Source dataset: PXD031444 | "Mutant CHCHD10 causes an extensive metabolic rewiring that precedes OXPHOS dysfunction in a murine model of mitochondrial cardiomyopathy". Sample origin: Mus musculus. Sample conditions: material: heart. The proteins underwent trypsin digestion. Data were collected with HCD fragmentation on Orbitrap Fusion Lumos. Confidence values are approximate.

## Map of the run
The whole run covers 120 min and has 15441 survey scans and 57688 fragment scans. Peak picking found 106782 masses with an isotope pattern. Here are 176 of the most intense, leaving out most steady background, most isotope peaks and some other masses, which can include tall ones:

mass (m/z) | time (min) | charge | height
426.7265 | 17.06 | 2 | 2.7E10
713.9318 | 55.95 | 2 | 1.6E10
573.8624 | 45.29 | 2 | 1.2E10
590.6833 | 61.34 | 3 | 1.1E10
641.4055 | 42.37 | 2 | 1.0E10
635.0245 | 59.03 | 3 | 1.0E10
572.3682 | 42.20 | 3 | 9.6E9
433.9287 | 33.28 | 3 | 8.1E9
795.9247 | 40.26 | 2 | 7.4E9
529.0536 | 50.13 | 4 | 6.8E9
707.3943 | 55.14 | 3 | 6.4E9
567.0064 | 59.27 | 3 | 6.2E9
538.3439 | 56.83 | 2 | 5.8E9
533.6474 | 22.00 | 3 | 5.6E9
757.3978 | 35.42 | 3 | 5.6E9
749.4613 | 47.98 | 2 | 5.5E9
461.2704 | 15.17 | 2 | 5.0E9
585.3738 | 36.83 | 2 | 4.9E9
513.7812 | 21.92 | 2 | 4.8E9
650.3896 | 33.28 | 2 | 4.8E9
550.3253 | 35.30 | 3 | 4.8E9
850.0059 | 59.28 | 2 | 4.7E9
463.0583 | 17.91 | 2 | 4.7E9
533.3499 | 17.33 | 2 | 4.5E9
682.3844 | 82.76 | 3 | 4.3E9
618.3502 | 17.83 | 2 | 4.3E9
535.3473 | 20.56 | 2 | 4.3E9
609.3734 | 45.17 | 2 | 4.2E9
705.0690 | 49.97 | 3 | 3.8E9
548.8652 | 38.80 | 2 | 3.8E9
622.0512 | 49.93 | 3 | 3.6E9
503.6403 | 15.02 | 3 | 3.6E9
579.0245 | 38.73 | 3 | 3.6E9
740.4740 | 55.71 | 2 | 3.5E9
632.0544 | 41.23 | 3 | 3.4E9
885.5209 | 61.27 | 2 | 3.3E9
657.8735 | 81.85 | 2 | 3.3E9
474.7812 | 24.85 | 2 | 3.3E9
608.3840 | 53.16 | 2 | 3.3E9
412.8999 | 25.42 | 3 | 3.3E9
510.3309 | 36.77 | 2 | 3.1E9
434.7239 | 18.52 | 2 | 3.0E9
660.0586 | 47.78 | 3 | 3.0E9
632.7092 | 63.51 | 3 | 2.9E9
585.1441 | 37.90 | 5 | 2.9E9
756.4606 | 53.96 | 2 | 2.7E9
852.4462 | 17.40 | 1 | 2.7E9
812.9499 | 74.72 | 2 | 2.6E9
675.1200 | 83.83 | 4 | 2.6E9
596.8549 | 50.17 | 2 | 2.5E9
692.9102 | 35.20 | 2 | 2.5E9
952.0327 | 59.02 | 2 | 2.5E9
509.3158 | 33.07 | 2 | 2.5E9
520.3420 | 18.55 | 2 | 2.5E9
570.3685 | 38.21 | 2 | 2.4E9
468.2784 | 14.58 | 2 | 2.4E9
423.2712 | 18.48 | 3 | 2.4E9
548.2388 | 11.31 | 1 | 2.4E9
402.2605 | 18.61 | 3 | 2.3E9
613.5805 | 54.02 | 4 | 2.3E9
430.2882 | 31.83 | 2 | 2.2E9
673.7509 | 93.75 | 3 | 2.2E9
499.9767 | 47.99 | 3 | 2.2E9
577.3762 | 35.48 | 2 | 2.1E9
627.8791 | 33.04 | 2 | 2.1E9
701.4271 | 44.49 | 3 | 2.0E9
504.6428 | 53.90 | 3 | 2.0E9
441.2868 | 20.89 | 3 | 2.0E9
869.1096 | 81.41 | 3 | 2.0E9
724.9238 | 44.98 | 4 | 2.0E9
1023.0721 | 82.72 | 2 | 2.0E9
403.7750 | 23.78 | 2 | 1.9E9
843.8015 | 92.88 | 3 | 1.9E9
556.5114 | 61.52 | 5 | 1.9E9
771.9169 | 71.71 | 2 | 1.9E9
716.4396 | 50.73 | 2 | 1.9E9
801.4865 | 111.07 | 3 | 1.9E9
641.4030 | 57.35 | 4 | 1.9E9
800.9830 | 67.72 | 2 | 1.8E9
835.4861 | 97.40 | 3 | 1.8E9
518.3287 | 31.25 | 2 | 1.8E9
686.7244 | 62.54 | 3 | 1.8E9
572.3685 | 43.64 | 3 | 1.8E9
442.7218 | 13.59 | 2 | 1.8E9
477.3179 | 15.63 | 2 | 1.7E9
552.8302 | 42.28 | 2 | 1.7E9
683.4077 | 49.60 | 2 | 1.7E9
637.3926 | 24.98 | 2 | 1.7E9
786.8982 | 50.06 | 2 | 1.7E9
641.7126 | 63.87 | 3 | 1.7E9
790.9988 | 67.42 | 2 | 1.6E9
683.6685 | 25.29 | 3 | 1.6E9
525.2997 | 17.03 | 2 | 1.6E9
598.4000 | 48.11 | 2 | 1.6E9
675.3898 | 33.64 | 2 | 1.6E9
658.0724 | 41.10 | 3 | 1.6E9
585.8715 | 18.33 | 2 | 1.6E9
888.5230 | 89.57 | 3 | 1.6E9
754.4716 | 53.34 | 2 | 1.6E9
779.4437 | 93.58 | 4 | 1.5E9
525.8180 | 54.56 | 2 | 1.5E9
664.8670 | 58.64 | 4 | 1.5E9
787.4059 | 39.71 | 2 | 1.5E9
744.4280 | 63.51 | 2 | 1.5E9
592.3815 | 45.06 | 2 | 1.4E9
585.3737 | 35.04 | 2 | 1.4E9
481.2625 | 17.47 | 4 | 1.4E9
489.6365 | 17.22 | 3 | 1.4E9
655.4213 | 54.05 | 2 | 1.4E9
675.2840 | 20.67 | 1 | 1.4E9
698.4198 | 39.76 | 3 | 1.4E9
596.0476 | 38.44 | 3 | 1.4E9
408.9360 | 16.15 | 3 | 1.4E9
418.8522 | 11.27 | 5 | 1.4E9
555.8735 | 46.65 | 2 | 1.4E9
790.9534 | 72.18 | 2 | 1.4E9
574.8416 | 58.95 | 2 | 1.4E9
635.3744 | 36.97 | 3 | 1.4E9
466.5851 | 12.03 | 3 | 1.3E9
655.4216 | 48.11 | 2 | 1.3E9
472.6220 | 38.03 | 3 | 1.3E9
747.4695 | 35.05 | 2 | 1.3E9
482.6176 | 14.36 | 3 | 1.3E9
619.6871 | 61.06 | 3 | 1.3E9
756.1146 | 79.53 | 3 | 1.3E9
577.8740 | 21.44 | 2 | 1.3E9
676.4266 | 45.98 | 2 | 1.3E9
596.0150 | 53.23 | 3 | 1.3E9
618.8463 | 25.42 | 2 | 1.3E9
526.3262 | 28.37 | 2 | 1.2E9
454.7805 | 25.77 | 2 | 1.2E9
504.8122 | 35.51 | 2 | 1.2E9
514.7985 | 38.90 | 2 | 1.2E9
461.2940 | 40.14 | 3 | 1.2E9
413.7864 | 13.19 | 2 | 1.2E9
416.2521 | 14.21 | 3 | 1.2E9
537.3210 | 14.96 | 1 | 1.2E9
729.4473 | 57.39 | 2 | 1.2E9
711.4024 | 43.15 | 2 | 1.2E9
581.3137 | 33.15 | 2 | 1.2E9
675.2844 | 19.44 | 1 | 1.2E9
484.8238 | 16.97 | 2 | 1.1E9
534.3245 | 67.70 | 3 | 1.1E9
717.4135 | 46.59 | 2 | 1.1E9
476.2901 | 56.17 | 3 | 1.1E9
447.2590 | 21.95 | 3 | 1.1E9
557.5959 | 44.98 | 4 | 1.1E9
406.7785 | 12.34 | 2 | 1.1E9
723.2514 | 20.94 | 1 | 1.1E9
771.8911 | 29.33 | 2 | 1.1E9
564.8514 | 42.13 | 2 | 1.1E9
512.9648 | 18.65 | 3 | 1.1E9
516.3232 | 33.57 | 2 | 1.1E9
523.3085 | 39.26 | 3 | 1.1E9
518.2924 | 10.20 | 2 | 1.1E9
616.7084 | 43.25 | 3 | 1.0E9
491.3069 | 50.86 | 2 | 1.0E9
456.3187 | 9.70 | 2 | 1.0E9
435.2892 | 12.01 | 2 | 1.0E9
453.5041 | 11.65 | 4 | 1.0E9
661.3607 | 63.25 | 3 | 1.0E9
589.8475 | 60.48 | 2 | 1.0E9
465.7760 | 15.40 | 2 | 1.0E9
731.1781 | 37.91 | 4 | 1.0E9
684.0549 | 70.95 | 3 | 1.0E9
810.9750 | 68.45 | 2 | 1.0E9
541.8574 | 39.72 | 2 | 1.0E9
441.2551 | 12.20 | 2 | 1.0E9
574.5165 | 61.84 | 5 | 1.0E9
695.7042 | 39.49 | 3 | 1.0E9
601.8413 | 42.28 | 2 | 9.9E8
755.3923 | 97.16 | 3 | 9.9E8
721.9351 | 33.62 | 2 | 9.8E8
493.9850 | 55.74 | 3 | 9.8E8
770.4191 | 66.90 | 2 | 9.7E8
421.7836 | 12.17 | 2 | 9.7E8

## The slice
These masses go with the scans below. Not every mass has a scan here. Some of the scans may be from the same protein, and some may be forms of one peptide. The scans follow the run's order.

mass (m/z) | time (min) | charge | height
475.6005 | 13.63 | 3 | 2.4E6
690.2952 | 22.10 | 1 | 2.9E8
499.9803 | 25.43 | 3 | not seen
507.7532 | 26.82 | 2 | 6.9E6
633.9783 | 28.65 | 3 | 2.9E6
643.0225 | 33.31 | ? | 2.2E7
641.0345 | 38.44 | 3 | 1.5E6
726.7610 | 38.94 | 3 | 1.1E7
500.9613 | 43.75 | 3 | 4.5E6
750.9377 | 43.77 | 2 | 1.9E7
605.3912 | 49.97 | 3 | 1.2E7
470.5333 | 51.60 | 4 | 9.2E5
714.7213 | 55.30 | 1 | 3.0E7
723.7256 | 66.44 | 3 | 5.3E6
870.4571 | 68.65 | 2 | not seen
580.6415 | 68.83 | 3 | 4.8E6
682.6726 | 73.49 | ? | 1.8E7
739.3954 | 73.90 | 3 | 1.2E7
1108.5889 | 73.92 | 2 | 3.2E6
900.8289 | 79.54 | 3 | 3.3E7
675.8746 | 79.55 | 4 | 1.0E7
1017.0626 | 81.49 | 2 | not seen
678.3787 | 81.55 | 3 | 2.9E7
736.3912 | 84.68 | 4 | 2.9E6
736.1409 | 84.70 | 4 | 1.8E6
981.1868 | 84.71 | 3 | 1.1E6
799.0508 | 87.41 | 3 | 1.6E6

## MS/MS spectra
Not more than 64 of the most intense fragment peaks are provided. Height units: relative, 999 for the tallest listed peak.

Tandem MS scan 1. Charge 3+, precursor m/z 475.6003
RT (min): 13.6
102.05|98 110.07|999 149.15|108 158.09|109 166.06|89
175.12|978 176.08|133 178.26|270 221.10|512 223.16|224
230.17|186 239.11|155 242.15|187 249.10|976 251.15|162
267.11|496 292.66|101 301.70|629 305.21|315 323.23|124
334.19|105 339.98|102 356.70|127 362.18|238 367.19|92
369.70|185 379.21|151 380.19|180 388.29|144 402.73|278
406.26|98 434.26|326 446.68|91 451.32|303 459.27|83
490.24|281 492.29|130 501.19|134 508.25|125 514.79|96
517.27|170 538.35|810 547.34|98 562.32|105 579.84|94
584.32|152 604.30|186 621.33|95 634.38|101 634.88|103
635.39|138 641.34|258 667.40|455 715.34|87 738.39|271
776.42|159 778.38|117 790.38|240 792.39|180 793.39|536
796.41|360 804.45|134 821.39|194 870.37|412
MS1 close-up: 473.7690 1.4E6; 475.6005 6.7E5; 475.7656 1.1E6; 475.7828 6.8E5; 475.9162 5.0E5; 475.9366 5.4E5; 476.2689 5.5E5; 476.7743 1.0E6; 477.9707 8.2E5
Peptide: EHIQLHESK[TMTpro] (confidence 0.99)
Peak assignments: {"110.07": "imm. H", "249.10": "b2-H2O", "538.35": "y2", "267.11": "b2", "667.40": "y3", "305.21": "tag ion", "451.32": "y1", "490.24": "b4-H2O", "402.73": "y4++", "362.18": "b3-H2O", "604.30": "b5-NH3", "380.19": "b3", "239.11": "a2", "379.21": "int HIQ", "804.45": "y4", "492.29": "int HIQL", "508.25": "b4", "102.05": "a1", "514.79": "y6-NH3++", "621.33": "b5", "579.84": "y7++", "459.27": "y5++"}

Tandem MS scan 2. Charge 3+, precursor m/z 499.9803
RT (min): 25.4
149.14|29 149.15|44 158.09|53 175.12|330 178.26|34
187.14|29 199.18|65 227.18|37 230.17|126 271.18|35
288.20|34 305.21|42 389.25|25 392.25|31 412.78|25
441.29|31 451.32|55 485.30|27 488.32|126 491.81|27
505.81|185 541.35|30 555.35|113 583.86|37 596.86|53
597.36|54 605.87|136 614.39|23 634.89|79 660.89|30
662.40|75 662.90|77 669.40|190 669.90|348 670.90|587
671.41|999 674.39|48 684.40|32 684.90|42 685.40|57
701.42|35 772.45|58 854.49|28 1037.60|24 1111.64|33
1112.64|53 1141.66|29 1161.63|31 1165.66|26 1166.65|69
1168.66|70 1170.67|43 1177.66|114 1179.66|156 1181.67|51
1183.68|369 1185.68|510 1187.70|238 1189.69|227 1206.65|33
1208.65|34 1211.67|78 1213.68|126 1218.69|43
Peptide: [TMTpro]-SK[TMTpro]GEVTLR (confidence 0.99)
Peak assignments: {"175.12": "y1", "505.81": "b4++", "605.87": "b6++", "488.32": "y4", "555.35": "b5++", "597.36": "b6-H2O++ isotope", "596.86": "b6-H2O++", "158.09": "y1-NH3", "674.39": "y6", "305.21": "tag ion", "271.18": "y2-NH3", "288.20": "y2", "392.25": "b1", "441.29": "b3++", "389.25": "y3", "412.78": "b2++"}

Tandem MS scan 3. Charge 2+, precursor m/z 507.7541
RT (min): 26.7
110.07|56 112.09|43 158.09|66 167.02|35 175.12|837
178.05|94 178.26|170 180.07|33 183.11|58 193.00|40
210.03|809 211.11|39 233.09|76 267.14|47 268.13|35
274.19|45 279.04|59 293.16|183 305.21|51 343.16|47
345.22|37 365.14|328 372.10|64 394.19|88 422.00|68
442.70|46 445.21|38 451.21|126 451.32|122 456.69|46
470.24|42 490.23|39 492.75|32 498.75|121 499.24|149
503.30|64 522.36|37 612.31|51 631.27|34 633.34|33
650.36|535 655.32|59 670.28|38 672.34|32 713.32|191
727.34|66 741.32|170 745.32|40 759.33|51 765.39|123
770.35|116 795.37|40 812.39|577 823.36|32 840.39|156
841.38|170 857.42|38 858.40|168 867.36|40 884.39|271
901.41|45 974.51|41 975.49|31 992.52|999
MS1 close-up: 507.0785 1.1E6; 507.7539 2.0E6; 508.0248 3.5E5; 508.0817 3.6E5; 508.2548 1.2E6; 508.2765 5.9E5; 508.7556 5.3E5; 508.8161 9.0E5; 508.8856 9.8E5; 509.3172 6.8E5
Peptide: none found

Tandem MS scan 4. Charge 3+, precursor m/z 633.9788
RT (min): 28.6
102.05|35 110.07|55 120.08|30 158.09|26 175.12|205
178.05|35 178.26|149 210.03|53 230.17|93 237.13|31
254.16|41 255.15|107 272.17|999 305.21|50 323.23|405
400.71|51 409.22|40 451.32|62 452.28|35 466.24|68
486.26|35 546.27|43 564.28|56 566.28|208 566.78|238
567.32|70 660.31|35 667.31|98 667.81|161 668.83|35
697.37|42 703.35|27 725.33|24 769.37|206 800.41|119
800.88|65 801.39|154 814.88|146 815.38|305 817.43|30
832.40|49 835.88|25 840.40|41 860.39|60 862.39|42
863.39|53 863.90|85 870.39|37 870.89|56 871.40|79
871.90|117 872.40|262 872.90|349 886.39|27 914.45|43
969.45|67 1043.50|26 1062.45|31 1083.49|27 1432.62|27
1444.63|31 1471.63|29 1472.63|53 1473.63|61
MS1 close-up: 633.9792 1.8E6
Peptide: [TMTpro]-FDSDAENPRYEPR (confidence 0.99)
Peak assignments: {"272.17": "y2", "566.78": "y9++ isotope", "566.28": "y9++", "769.37": "b4", "175.12": "y1", "814.88": "b11++", "800.41": "y6-NH3", "255.15": "y2-NH3", "667.31": "y11++", "567.32": "b2", "466.24": "y7++", "969.45": "b6", "564.28": "y4", "400.71": "y6-NH3++", "305.21": "tag ion", "546.27": "y4-H2O", "914.45": "y7-NH3", "840.40": "b5", "254.16": "y2-H2O", "409.22": "y6++", "452.28": "b1", "668.83": "b9++", "102.05": "imm. E", "660.31": "b9-NH3++", "120.08": "imm. F", "817.43": "y6", "1083.49": "b7", "703.35": "y5-NH3", "1043.50": "y8-NH3", "158.09": "y1-NH3"}

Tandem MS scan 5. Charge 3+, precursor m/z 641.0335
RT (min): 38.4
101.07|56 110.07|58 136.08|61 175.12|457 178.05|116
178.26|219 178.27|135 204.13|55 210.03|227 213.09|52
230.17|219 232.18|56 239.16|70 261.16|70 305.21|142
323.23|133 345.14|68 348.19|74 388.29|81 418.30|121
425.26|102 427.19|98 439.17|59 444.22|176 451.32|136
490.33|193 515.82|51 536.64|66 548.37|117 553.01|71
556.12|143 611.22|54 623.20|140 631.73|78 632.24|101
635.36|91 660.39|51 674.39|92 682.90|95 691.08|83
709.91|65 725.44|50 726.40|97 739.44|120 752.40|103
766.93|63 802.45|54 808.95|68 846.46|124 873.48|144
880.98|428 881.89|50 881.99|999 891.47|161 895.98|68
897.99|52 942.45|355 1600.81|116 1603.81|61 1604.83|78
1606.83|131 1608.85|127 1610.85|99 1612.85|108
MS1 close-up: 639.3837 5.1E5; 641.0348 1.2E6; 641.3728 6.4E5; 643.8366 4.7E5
Peptide: [TMTpro]-LK[TMTpro]EPQC[Carbamidomethyl]LPGDR (confidence 0.99)
Peak assignments: {"175.12": "y1", "942.45": "y8", "490.33": "b3++", "444.22": "y4", "305.21": "tag ion", "418.30": "b1", "739.44": "b7++", "752.40": "y10++", "427.19": "y4-NH3", "682.90": "b6++", "674.39": "b6-NH3++", "101.07": "imm. Q"}

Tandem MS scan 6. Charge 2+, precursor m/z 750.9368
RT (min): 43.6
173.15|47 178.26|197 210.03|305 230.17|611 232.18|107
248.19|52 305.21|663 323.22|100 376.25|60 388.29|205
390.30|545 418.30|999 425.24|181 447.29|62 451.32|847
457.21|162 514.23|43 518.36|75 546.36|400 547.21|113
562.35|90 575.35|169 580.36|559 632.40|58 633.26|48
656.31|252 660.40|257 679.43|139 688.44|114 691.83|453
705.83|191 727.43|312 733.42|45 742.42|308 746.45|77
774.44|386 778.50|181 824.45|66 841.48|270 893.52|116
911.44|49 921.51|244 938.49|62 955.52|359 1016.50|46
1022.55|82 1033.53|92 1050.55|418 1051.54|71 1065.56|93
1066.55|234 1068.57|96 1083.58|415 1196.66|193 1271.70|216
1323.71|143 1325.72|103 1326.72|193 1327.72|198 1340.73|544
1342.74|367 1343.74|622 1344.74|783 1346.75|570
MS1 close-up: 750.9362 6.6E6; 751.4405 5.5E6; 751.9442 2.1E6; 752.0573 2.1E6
Peptide: [TMTpro]-IQNNFEK[TMTpro] (confidence 0.99)
Peak assignments: {"418.30": "b1", "451.32": "y1", "305.21": "tag ion", "580.36": "y2", "390.30": "a1", "1050.55": "b6", "1083.58": "y6", "546.36": "b2", "774.44": "b4", "955.52": "y5", "727.43": "y3", "742.42": "precursor-NH3++", "841.48": "y4", "660.40": "b3", "921.51": "b5", "1066.55": "y6-NH3", "893.52": "a5", "1065.56": "y6-H2O", "1033.53": "b6-NH3", "562.35": "y2-H2O", "1022.55": "a6", "746.45": "a4", "518.36": "a2", "824.45": "y4-NH3", "938.49": "y5-NH3", "632.40": "a3"}

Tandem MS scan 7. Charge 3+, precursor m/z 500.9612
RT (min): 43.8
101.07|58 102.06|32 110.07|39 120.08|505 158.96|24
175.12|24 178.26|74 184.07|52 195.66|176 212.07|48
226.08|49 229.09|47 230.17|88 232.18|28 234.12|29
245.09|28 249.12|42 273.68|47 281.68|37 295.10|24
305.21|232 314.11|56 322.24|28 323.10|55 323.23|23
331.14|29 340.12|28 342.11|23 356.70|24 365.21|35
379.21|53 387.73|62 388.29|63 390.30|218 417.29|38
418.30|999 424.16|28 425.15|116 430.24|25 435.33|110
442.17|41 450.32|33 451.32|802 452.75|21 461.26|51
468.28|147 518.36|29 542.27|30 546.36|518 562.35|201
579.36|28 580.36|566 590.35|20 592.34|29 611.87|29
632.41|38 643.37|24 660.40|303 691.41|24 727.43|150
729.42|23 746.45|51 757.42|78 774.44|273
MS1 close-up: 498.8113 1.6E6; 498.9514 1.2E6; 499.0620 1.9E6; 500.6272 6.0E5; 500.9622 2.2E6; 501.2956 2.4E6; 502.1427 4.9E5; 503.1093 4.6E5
Same neutral mass as scan 6, in a different charge state and at about the same time. Shared peaks include that scan's b1, b2, b3, b4, y1, y2 and y3.
Peptide: [TMTpro]-IQNNFEK[TMTpro] (confidence 0.99)
Peak assignments: {"418.30": "b1", "451.32": "y1", "580.36": "y2", "546.36": "b2", "120.08": "imm. F", "660.40": "b3", "774.44": "b4", "305.21": "tag ion", "390.30": "a1", "562.35": "y2-H2O", "727.43": "y3", "757.42": "b4-NH3", "101.07": "imm. Q", "746.45": "a4", "229.09": "int NN", "632.41": "a3", "281.68": "y2-H2O++", "102.06": "imm. E", "518.36": "a2", "643.37": "b3-NH3"}

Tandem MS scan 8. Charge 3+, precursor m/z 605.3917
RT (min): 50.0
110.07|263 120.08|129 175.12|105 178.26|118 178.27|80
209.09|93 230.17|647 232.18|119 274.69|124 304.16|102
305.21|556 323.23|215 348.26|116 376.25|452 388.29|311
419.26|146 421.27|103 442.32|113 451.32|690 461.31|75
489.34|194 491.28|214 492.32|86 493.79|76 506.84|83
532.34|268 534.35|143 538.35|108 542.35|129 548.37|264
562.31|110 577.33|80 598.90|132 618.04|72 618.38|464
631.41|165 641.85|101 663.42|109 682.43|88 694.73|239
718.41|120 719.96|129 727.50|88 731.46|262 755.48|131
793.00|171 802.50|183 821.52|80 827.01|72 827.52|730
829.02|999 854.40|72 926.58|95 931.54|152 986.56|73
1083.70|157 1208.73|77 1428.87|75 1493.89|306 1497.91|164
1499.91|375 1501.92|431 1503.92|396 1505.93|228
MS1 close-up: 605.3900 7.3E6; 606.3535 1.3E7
Peptide: [TMTpro]-ALEIAEK[TMTpro]K[TMTpro] (confidence 0.99)
Peak assignments: {"451.32": "y1", "305.21": "tag ion", "618.38": "b3", "376.25": "b1", "731.46": "b4", "489.34": "b2", "802.50": "b5", "1083.70": "y4", "931.54": "b6", "598.90": "y5++", "542.35": "y4++", "719.96": "y7++", "348.26": "a1", "442.32": "y2++", "663.42": "y6++", "682.43": "b7++", "506.84": "y3++"}

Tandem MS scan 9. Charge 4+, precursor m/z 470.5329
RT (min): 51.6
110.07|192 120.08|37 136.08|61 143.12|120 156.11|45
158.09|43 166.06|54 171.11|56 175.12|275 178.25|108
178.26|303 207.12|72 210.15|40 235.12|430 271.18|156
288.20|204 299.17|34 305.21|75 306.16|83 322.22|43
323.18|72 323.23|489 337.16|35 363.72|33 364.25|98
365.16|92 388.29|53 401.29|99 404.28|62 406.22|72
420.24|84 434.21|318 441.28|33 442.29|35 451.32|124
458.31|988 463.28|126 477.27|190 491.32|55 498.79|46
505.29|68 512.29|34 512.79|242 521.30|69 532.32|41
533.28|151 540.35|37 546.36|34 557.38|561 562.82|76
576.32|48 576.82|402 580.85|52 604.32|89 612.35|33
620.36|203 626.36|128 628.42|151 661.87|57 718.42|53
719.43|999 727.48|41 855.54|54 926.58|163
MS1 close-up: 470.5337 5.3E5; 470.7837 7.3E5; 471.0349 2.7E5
Peptide: [TMTpro]-VSLDPHAQVAVGILR (confidence 0.99)
Peak assignments: {"719.43": "b4", "458.31": "y4", "557.38": "y5", "235.12": "int PH", "576.82": "b8++", "434.21": "int PHAQ", "175.12": "y1", "512.79": "b7++", "288.20": "y2", "110.07": "imm. H", "477.27": "b6++", "926.58": "y9", "271.18": "y2-NH3", "628.42": "y6", "533.28": "int PHAQV", "626.36": "b9++", "143.12": "int VA-CO", "401.29": "y3", "604.32": "int PHAQVA", "306.16": "int PHA", "305.21": "tag ion", "207.12": "int PH-CO", "404.28": "b1", "661.87": "b10++", "171.11": "int VA", "491.32": "b2", "855.54": "y8", "580.85": "y11++", "158.09": "y1-NH3", "727.48": "y7", "532.32": "y10++", "540.35": "y5-NH3", "337.16": "int HAQ", "299.17": "int AQV", "441.28": "y4-NH3"}

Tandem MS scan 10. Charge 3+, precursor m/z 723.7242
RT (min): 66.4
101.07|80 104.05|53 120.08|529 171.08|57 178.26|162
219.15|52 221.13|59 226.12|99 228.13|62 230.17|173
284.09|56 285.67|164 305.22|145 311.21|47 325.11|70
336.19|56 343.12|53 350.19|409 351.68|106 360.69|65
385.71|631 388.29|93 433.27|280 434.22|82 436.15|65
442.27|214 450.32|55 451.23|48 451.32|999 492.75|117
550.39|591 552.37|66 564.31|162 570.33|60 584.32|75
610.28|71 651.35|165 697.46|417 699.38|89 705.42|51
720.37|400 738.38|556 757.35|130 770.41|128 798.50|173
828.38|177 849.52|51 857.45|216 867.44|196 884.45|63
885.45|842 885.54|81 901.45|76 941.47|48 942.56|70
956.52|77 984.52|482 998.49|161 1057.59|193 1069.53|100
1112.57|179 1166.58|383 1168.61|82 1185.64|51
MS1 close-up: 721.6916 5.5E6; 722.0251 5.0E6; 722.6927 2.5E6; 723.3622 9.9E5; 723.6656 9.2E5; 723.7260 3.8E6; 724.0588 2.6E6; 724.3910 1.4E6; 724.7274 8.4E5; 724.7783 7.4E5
Peptide: [TMTpro]-QMSSFVQN[Deamidated]GSTFVK[TMTpro] (confidence 0.99)
Peak assignments: {"451.32": "y1", "885.45": "b5", "550.39": "y2", "738.38": "b4", "120.08": "imm. F", "984.52": "b6", "697.46": "y3", "720.37": "b4-H2O", "433.27": "b1", "857.45": "a5", "867.44": "b5-H2O", "1057.59": "y7", "1112.57": "b7", "798.50": "y4", "651.35": "b3", "564.31": "b2", "305.22": "tag ion", "885.54": "y5", "101.07": "imm. Q", "956.52": "a6", "584.32": "y8-H2O++", "942.56": "y6", "228.13": "int VQ", "104.05": "imm. M", "1185.64": "y8"}

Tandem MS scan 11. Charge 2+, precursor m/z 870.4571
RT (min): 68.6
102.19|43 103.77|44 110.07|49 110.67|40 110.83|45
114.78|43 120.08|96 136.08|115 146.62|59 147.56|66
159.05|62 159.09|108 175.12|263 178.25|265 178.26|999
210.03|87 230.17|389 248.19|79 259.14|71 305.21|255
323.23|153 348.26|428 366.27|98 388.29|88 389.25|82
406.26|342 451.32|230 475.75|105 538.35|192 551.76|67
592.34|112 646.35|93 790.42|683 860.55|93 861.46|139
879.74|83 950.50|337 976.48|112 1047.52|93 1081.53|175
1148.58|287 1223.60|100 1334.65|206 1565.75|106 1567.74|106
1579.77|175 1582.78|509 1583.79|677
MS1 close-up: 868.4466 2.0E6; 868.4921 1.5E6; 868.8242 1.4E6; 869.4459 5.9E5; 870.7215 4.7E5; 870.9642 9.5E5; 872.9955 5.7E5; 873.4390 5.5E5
Peptide: [TMTpro]-TWTAADMAAQITR (confidence 0.99)
Peak assignments: {"790.42": "y7", "406.26": "b1", "950.50": "b6", "1148.58": "y11", "175.12": "y1", "305.21": "tag ion", "1334.65": "y12", "1081.53": "b7", "861.46": "precursor-H2O++", "592.34": "b2", "976.48": "y9", "159.09": "imm. W", "1223.60": "b9", "1047.52": "y10", "389.25": "y3", "259.14": "y2-NH3"}

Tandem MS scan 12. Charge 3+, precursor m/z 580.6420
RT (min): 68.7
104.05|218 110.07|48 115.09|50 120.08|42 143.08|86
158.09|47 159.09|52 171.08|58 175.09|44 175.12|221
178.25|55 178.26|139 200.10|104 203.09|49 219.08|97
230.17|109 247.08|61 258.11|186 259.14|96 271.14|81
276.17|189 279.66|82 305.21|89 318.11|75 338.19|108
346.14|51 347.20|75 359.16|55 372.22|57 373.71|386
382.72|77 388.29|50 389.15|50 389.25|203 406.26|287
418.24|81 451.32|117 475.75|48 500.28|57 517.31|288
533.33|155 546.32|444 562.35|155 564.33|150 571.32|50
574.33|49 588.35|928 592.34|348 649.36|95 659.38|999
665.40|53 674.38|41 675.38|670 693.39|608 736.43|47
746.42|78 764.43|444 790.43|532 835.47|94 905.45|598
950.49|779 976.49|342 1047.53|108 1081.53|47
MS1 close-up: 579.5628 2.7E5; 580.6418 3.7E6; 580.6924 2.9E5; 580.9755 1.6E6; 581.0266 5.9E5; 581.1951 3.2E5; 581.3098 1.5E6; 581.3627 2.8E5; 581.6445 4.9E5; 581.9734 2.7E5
Same neutral mass as scan 11, in a different charge state and at about the same time. The peaks in common include scan 11's b2, b6, b7, y1, y3, y7, y9 and y10.
Peptide: [TMTpro]-TWTAADMAAQITR (confidence 0.99)
Peak assignments: {"659.38": "y6", "588.35": "y5", "950.49": "b6", "675.38": "b3-H2O", "693.39": "b3", "905.45": "y8", "790.43": "y7", "764.43": "b4", "592.34": "b2", "976.49": "y9", "517.31": "y4", "406.26": "b1", "175.12": "y1", "104.05": "imm. M", "389.25": "y3", "276.17": "y2", "258.11": "int AAD", "1047.53": "y10", "200.10": "int AQ", "219.08": "int DM-CO", "259.14": "y2-NH3", "835.47": "b5", "305.21": "tag ion", "143.08": "int AA", "271.14": "int AAQ", "746.42": "b4-H2O", "318.11": "int ADM", "247.08": "int DM", "500.28": "y4-NH3", "372.22": "y3-NH3", "359.16": "int TAAD", "665.40": "a3", "159.09": "imm. W", "115.09": "int AA-CO", "571.32": "y5-NH3", "389.15": "int AADM", "574.33": "b2-H2O", "203.09": "int MA", "736.43": "a4", "158.09": "y1-NH3", "1081.53": "b7", "175.09": "int MA-CO"}

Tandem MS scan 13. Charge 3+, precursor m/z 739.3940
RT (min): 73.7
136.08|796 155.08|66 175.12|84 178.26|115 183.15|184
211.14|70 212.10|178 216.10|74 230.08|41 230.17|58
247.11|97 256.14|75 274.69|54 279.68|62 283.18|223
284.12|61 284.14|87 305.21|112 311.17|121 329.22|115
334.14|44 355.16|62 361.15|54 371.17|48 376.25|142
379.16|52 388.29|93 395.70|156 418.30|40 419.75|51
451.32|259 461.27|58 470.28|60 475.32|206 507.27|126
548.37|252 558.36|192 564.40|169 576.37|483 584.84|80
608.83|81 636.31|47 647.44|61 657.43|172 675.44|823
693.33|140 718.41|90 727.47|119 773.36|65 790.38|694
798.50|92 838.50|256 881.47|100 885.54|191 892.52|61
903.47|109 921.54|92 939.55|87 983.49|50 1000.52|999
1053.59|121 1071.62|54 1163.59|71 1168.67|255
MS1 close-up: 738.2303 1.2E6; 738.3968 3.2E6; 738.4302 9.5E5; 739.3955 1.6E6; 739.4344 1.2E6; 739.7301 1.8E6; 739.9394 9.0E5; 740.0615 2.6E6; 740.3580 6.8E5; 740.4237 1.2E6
Peptide: [TMTpro]-AVTVYTNYPLPGEAFNR (confidence 0.99)
Peak assignments: {"1000.52": "y9", "675.44": "b4", "136.08": "imm. Y", "790.38": "y7", "576.37": "b3", "838.50": "b5", "548.37": "a3", "475.32": "b2", "558.36": "b3-H2O", "183.15": "int PL-CO", "657.43": "b4-H2O", "395.70": "y7++", "376.25": "b1", "693.33": "y6", "507.27": "y4", "1053.59": "b7", "305.21": "tag ion", "903.47": "y8", "921.54": "b6-H2O", "939.55": "b6", "175.12": "y1", "216.10": "int TN", "1163.59": "y10", "211.14": "int PL", "155.08": "int PG", "773.36": "y7-NH3", "355.16": "int PGEA", "284.12": "int PGE", "647.44": "a4", "361.15": "int YTN-H2O", "379.16": "int YTN", "983.49": "y9-NH3", "636.31": "y5"}

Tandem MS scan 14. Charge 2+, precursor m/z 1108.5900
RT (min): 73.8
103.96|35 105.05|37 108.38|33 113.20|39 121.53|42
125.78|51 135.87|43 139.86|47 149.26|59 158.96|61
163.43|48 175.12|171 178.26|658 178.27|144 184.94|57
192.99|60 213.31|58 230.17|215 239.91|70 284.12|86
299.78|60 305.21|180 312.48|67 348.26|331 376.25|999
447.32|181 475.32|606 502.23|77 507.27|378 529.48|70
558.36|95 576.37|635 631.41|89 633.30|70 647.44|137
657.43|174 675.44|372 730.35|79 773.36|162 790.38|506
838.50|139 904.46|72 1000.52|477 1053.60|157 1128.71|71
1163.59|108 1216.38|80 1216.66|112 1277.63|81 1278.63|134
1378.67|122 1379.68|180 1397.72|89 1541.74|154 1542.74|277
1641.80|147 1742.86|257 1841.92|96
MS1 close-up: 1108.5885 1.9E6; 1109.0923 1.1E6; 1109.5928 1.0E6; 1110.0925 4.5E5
Same neutral mass as scan 13, at another charge and at about the same time. The peaks in common include scan 13's b4, b5, b7, y1, y4, y7, y9 and y10.
Peptide: [TMTpro]-AVTVYTNYPLPGEAFNR (confidence 0.99)
Peak assignments: {"376.25": "b1", "576.37": "b3", "475.32": "b2", "790.38": "y7", "1000.52": "y9", "507.27": "y4", "675.44": "b4", "348.26": "a1", "1542.74": "y13 isotope", "447.32": "a2", "1379.68": "y12 isotope", "305.21": "tag ion", "657.43": "b4-H2O", "175.12": "y1", "773.36": "y7-NH3", "1053.60": "b7", "1541.74": "y13", "838.50": "b5", "647.44": "a4", "1378.67": "y12", "1216.66": "b8", "1163.59": "y10", "558.36": "b3-H2O", "284.12": "int PGE", "1277.63": "y11", "502.23": "int PGEAF"}

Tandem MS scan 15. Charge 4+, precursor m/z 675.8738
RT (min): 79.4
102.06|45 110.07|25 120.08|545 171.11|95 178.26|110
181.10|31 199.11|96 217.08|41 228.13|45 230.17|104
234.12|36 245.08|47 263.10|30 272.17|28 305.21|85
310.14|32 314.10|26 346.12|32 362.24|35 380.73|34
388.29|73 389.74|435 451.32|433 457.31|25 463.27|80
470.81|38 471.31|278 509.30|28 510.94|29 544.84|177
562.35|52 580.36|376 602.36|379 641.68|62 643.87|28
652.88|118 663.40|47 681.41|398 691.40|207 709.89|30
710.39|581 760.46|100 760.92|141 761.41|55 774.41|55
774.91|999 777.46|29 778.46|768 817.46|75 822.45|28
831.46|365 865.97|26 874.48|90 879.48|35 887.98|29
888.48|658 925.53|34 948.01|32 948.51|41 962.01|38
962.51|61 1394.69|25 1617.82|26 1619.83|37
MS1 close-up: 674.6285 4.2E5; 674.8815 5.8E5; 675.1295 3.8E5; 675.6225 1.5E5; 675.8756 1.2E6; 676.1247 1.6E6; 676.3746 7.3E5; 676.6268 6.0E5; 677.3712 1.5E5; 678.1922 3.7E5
Peptide: [TMTpro]-GFK[TMTpro]FDTDELNFPTEK[TMTpro] (confidence 0.99)
Peak assignments: {"774.91": "b8++", "778.46": "y4", "888.48": "b10++", "710.39": "b7++", "120.08": "imm. F", "389.74": "y4++", "451.32": "y1", "681.41": "y3", "602.36": "b5++", "580.36": "y2", "831.46": "b9++", "471.31": "b3++", "544.84": "b4++", "652.88": "b6++", "760.46": "y4-H2O", "199.11": "int PT", "171.11": "int PT-CO", "305.21": "tag ion", "463.27": "y5++", "962.51": "b11++ isotope", "562.35": "y2-H2O", "663.40": "y3-H2O", "245.08": "int DE", "228.13": "int LN", "102.06": "imm. E", "217.08": "int DT", "962.01": "b11++", "879.48": "b10-H2O++", "362.24": "b1", "925.53": "y5", "380.73": "y4-H2O++", "346.12": "int TDE", "181.10": "int PT-H2O", "263.10": "int FD", "643.87": "b6-H2O++", "822.45": "b9-H2O++", "509.30": "b2"}

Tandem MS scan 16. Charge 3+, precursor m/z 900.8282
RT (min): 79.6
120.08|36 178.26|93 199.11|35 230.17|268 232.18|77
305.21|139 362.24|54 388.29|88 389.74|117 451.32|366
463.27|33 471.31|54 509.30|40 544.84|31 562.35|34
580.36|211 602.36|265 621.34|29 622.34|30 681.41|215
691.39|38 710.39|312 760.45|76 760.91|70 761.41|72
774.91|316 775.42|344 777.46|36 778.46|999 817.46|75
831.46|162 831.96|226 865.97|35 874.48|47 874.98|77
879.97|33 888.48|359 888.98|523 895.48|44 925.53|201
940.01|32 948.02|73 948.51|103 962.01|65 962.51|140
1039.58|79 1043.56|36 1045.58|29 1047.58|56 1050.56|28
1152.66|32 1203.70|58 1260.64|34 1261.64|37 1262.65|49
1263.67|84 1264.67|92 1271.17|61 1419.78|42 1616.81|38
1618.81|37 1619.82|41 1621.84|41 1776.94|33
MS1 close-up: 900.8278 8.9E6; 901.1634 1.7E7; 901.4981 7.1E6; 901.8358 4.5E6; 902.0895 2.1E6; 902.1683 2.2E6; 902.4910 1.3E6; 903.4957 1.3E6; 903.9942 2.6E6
The same neutral mass as scan 15, at another charge and at about the same time. Recurring here: scan 15's b11++, y1, y2, y3, y4, y4++, y5 and y5++.
Peptide: [TMTpro]-GFK[TMTpro]FDTDELNFPTEK[TMTpro] (confidence 0.99)
Peak assignments: {"778.46": "y4", "888.98": "b10++ isotope", "451.32": "y1", "888.48": "b10++", "775.42": "b8++ isotope", "774.91": "b8++", "710.39": "b7++", "602.36": "b5++", "831.96": "b9++ isotope", "681.41": "y3", "580.36": "y2", "925.53": "y5", "831.46": "b9++", "962.51": "b11++ isotope", "305.21": "tag ion", "389.74": "y4++", "1264.67": "y8-NH3", "1039.58": "y6", "760.45": "y4-H2O", "962.01": "b11++", "1203.70": "b5", "471.31": "b3++", "362.24": "b1", "1419.78": "b7", "509.30": "b2", "120.08": "imm. F", "199.11": "int PT", "562.35": "y2-H2O", "463.27": "y5++", "879.97": "b10-NH3++", "1152.66": "y7", "544.84": "b4++"}

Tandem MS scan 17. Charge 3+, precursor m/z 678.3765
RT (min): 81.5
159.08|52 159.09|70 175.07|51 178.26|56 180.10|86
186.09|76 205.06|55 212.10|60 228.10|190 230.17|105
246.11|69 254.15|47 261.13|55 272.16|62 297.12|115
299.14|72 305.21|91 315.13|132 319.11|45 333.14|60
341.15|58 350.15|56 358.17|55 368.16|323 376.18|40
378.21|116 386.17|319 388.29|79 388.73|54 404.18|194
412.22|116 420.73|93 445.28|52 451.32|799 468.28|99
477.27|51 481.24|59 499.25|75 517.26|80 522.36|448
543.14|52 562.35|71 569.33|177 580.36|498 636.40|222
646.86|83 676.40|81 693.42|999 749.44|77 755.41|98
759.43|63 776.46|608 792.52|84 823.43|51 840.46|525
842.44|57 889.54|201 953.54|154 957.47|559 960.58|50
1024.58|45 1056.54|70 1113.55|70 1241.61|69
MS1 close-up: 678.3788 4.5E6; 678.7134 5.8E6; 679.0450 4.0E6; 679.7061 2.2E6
Peptide: [TMTpro]-YTWSDVGQLVEK[TMTpro] (confidence 0.99)
Peak assignments: {"451.32": "y1", "957.47": "b5", "580.36": "y2", "569.33": "b2", "468.28": "b1", "755.41": "b3", "305.21": "tag ion", "792.52": "y4", "562.35": "y2-H2O", "159.09": "imm. W", "1113.55": "b7", "1056.54": "b6", "1241.61": "b8", "842.44": "b4", "960.58": "y6-NH3"}

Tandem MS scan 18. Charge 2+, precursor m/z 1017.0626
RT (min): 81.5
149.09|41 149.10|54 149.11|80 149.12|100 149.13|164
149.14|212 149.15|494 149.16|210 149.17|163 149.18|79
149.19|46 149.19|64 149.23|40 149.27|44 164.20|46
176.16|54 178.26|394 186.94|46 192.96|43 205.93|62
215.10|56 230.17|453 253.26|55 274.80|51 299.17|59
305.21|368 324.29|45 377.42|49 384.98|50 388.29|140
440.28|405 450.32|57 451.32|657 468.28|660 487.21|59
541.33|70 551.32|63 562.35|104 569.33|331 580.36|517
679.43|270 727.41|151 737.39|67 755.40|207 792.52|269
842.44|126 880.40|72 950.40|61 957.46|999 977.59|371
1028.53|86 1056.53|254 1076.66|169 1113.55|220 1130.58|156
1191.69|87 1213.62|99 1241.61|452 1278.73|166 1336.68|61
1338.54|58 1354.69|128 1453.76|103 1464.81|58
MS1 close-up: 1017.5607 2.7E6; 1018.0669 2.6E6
The same neutral mass as scan 17, in a different charge state and at about the same time. Recurring here: that scan's b4, b5, b6, b7, b8, y1, y2 and y4.
Peptide: [TMTpro]-YTWSDVGQLVEK[TMTpro] (confidence 0.99)
Peak assignments: {"957.46": "b5", "468.28": "b1", "451.32": "y1", "580.36": "y2", "1241.61": "b8", "440.28": "a1", "977.59": "y6", "305.21": "tag ion", "569.33": "b2", "679.43": "y3", "792.52": "y4", "1056.53": "b6", "1113.55": "b7", "755.40": "b3", "1076.66": "y7", "1278.73": "y9", "727.41": "a3", "1354.69": "b9", "842.44": "b4", "562.35": "y2-H2O", "1453.76": "b10", "1213.62": "a8", "1191.69": "y8", "1028.53": "a6", "541.33": "a2", "737.39": "b3-H2O", "551.32": "b2-H2O", "1336.68": "b9-H2O", "299.17": "int GQL", "1464.81": "y10", "215.10": "int DV"}

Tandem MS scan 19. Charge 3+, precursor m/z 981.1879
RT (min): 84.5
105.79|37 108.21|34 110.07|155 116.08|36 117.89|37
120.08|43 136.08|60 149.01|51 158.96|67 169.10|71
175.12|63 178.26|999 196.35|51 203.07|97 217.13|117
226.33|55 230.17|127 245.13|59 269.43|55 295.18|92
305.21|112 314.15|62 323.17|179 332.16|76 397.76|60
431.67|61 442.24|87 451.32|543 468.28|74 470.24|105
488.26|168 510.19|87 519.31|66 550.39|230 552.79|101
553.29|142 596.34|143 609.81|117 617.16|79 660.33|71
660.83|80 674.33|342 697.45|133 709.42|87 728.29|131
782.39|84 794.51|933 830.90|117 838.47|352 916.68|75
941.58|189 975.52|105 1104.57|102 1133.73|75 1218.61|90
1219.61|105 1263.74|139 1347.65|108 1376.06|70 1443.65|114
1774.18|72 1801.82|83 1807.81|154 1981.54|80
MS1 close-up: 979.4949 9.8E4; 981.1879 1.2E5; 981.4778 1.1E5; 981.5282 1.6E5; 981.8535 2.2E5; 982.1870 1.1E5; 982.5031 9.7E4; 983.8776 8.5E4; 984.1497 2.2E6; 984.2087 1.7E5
Peptide: [TMTpro]-YQLEHENEPFSPGPAFPFVK[TMTpro] (confidence 0.99)
Peak assignments: {"794.51": "y4", "451.32": "y1", "838.47": "b4", "674.33": "b8++", "550.39": "y2", "941.58": "y5", "323.17": "int PGPA", "488.26": "b5++", "110.07": "imm. H", "596.34": "b2", "1263.74": "y9", "697.45": "y3", "217.13": "int PF-CO", "609.81": "b7++", "830.90": "b11-H2O++", "305.21": "tag ion", "1347.65": "b8", "1219.61": "b7 isotope", "470.24": "int PGPAF", "975.52": "b5", "1104.57": "b6", "552.79": "b6++", "1218.61": "b7", "510.19": "int EHEN", "709.42": "b3", "332.16": "int PFS", "468.28": "b1", "169.10": "int PA", "314.15": "int PFS-H2O", "136.08": "imm. Y", "397.76": "y4++", "245.13": "int PF", "120.08": "imm. F"}

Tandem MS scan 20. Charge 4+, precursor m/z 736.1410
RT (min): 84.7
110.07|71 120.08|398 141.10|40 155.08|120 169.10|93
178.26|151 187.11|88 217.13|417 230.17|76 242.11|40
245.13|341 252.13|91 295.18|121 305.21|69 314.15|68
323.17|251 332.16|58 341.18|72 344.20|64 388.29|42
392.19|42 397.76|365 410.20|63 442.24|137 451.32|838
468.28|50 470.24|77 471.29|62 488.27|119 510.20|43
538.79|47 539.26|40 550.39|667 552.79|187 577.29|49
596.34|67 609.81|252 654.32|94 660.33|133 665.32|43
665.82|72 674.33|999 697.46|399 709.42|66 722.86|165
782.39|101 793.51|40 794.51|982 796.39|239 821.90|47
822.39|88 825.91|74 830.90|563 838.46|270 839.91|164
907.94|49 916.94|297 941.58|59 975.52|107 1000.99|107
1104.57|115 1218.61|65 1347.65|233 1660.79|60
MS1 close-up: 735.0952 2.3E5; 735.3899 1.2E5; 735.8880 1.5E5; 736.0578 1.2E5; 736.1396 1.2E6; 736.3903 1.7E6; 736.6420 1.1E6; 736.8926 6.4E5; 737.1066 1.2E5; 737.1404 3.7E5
Same neutral mass as scan 19, in a different charge state and at about the same time. The peaks in common include that scan's b8, b8++, y1, y2, y3, y4, y4++ and y5.
Peptide: [TMTpro]-YQLEHENEPFSPGPAFPFVK[TMTpro] (confidence 0.99)
Peak assignments: {"674.33": "b8++", "794.51": "y4", "451.32": "y1", "550.39": "y2", "830.90": "b11-H2O++", "217.13": "int PF-CO", "697.46": "y3", "120.08": "imm. F", "397.76": "y4++", "245.13": "int PF", "916.94": "b13++", "838.46": "b4", "609.81": "b7++", "323.17": "int PGPA", "796.39": "b10++", "1347.65": "b8", "552.79": "b6++", "722.86": "b9++", "839.91": "b11++", "155.08": "int PG", "488.27": "b5++", "1104.57": "b6", "975.52": "b5", "1000.99": "b15++", "169.10": "int PA", "252.13": "int PGP", "470.24": "int PGPAF", "665.82": "b8-NH3++", "110.07": "imm. H", "305.21": "tag ion", "314.15": "int PFS-H2O", "596.34": "b2", "709.42": "b3", "1218.61": "b7", "344.20": "int PFV", "471.29": "y5++", "1660.79": "b11-H2O", "941.58": "y5", "332.16": "int PFS", "468.28": "b1", "907.94": "b13-H2O++", "665.32": "b8-H2O++", "510.20": "int EHEN", "392.19": "int FPF", "141.10": "int PA-CO", "242.11": "int SPG"}

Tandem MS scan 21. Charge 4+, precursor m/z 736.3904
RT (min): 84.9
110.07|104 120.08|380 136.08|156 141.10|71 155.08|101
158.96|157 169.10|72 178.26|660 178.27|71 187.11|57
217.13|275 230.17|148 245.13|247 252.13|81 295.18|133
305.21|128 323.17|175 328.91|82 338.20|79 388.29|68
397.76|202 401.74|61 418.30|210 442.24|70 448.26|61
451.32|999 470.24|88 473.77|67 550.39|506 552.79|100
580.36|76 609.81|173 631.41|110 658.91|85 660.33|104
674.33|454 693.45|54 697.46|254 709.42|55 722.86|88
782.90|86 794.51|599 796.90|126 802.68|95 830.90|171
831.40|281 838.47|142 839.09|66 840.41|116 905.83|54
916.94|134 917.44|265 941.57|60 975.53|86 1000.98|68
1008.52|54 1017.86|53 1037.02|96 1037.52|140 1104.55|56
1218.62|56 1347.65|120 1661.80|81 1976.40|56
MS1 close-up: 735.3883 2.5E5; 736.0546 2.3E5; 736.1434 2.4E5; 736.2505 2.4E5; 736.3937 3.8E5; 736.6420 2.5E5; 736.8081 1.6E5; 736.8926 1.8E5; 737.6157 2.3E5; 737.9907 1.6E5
Peptide: [TMTpro]-YQLEHENEPFSPGPAFPFVK[TMTpro] at M+1 (confidence 0.99)
Peak assignments: {"451.32": "y1", "794.51": "y4", "550.39": "y2", "674.33": "b8++", "120.08": "imm. F", "831.40": "b11-NH3++", "217.13": "int PF-CO", "917.44": "b13++ isotope", "697.46": "y3", "245.13": "int PF", "397.76": "y4++", "323.17": "int PGPA", "609.81": "b7++", "830.90": "b11-H2O++", "136.08": "imm. Y", "838.47": "b4", "916.94": "b13++", "305.21": "tag ion", "1347.65": "b8", "110.07": "imm. H", "155.08": "int PG", "552.79": "b6++", "722.86": "b9++", "470.24": "int PGPAF", "975.53": "b5", "252.13": "int PGP", "1661.80": "b11-NH3", "169.10": "int PA", "141.10": "int PA-CO", "1000.98": "b15++", "941.57": "y5", "1218.62": "b7", "1104.55": "b6", "709.42": "b3"}

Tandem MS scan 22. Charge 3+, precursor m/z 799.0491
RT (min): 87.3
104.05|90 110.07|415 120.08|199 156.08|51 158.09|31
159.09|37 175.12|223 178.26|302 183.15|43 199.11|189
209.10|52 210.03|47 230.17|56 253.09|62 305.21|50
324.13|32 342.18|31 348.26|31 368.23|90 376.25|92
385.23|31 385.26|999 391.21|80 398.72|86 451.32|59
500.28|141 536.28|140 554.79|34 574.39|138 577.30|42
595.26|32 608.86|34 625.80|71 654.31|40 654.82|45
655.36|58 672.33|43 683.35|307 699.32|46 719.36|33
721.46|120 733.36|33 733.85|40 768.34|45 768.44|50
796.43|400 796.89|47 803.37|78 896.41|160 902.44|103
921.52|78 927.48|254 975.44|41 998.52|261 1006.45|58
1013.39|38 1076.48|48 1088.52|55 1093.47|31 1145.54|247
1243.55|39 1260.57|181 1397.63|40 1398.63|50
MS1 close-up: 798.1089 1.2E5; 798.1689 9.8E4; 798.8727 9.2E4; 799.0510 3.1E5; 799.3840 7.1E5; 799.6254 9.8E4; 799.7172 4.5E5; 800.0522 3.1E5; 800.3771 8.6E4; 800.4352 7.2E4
Peptide: [TMTpro]-AC[Carbamidomethyl]FLMAHN[Deamidated]GWVMGDDPLR (confidence 0.99)
Peak assignments: {"385.26": "y3", "110.07": "imm. H", "796.43": "b4", "683.35": "b3", "998.52": "b6", "927.48": "b5", "1145.54": "y10", "175.12": "y1", "120.08": "imm. F", "1260.57": "y11", "500.28": "y4", "536.28": "b2", "902.44": "y8", "376.25": "b1", "368.23": "y3-NH3", "104.05": "imm. M", "803.37": "y7", "625.80": "b8++", "253.09": "int HN[Deamidated]", "655.36": "a3", "1088.52": "y9", "209.10": "int AH", "1398.63": "y12 isotope", "768.44": "a4", "305.21": "tag ion", "796.89": "b11++", "699.32": "y12++", "654.82": "b9++ isotope", "672.33": "y6", "1397.63": "y12", "654.31": "b9++", "1243.55": "y11-NH3", "159.09": "imm. W", "324.13": "int AHN[Deamidated]", "158.09": "y1-NH3", "348.26": "a1"}

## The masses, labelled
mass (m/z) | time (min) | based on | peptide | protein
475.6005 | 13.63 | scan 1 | EHIQLHESK[TMTpro] | Agl
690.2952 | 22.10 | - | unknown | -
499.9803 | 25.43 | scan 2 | [TMTpro]-SK[TMTpro]GEVTLR | H2-D1 (or a close relative)
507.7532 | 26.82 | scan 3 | unknown | -
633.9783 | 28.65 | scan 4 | [TMTpro]-FDSDAENPRYEPR | H2-D1 (or a close relative)
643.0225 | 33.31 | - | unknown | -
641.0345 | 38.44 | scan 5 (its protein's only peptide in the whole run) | [TMTpro]-LK[TMTpro]EPQC[Carbamidomethyl]LPGDR | Itpkb (rests on one peptide)
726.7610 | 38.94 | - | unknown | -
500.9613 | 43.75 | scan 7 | [TMTpro]-IQNNFEK[TMTpro] | Agl
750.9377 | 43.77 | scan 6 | [TMTpro]-IQNNFEK[TMTpro] | Agl
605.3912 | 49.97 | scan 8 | [TMTpro]-ALEIAEK[TMTpro]K[TMTpro] | Agl
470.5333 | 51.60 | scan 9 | [TMTpro]-VSLDPHAQVAVGILR | Agl
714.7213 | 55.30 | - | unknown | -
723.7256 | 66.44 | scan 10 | [TMTpro]-QMSSFVQN[Deamidated]GSTFVK[TMTpro] | Agl
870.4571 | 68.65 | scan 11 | [TMTpro]-TWTAADMAAQITR | H2-D1 (or a close relative)
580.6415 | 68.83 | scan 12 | [TMTpro]-TWTAADMAAQITR | H2-D1 (or a close relative)
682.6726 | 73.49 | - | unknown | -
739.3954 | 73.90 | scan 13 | [TMTpro]-AVTVYTNYPLPGEAFNR | Agl
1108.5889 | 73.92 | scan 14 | [TMTpro]-AVTVYTNYPLPGEAFNR | Agl
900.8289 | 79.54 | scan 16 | [TMTpro]-GFK[TMTpro]FDTDELNFPTEK[TMTpro] | Atp1a2
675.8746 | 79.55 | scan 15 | [TMTpro]-GFK[TMTpro]FDTDELNFPTEK[TMTpro] | Atp1a2
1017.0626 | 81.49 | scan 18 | [TMTpro]-YTWSDVGQLVEK[TMTpro] | Agl
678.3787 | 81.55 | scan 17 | [TMTpro]-YTWSDVGQLVEK[TMTpro] | Agl
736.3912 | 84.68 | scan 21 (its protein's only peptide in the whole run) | [TMTpro]-YQLEHENEPFSPGPAFPFVK[TMTpro] at M+1 | Nt5c1a (rests on one peptide)
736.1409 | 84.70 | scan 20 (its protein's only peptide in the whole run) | [TMTpro]-YQLEHENEPFSPGPAFPFVK[TMTpro] | Nt5c1a (rests on one peptide)
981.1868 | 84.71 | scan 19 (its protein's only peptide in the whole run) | [TMTpro]-YQLEHENEPFSPGPAFPFVK[TMTpro] | Nt5c1a (rests on one peptide)
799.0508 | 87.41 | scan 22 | [TMTpro]-AC[Carbamidomethyl]FLMAHN[Deamidated]GWVMGDDPLR | Agl

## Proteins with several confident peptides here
- Scans 1, 6, 7, 8, 9, 10, 13, 14, 17, 18 and 22: 8 peptides of Glycogen debranching enzyme (Agl, F8VPN4). These scans cover residues 43-59, 192-203, 452-469, 808-816, 850-864, 1025-1038, 1331-1337 and 1400-1407 of its 1532 residues.
- Scans 2, 4, 11 and 12: 3 peptides of H-2 class I histocompatibility antigen, D-B alpha chain (H2-D1, P01899). These scans cover residues 60-72, 156-168 and 219-226 of its 362 residues. Each could also come from a close relative.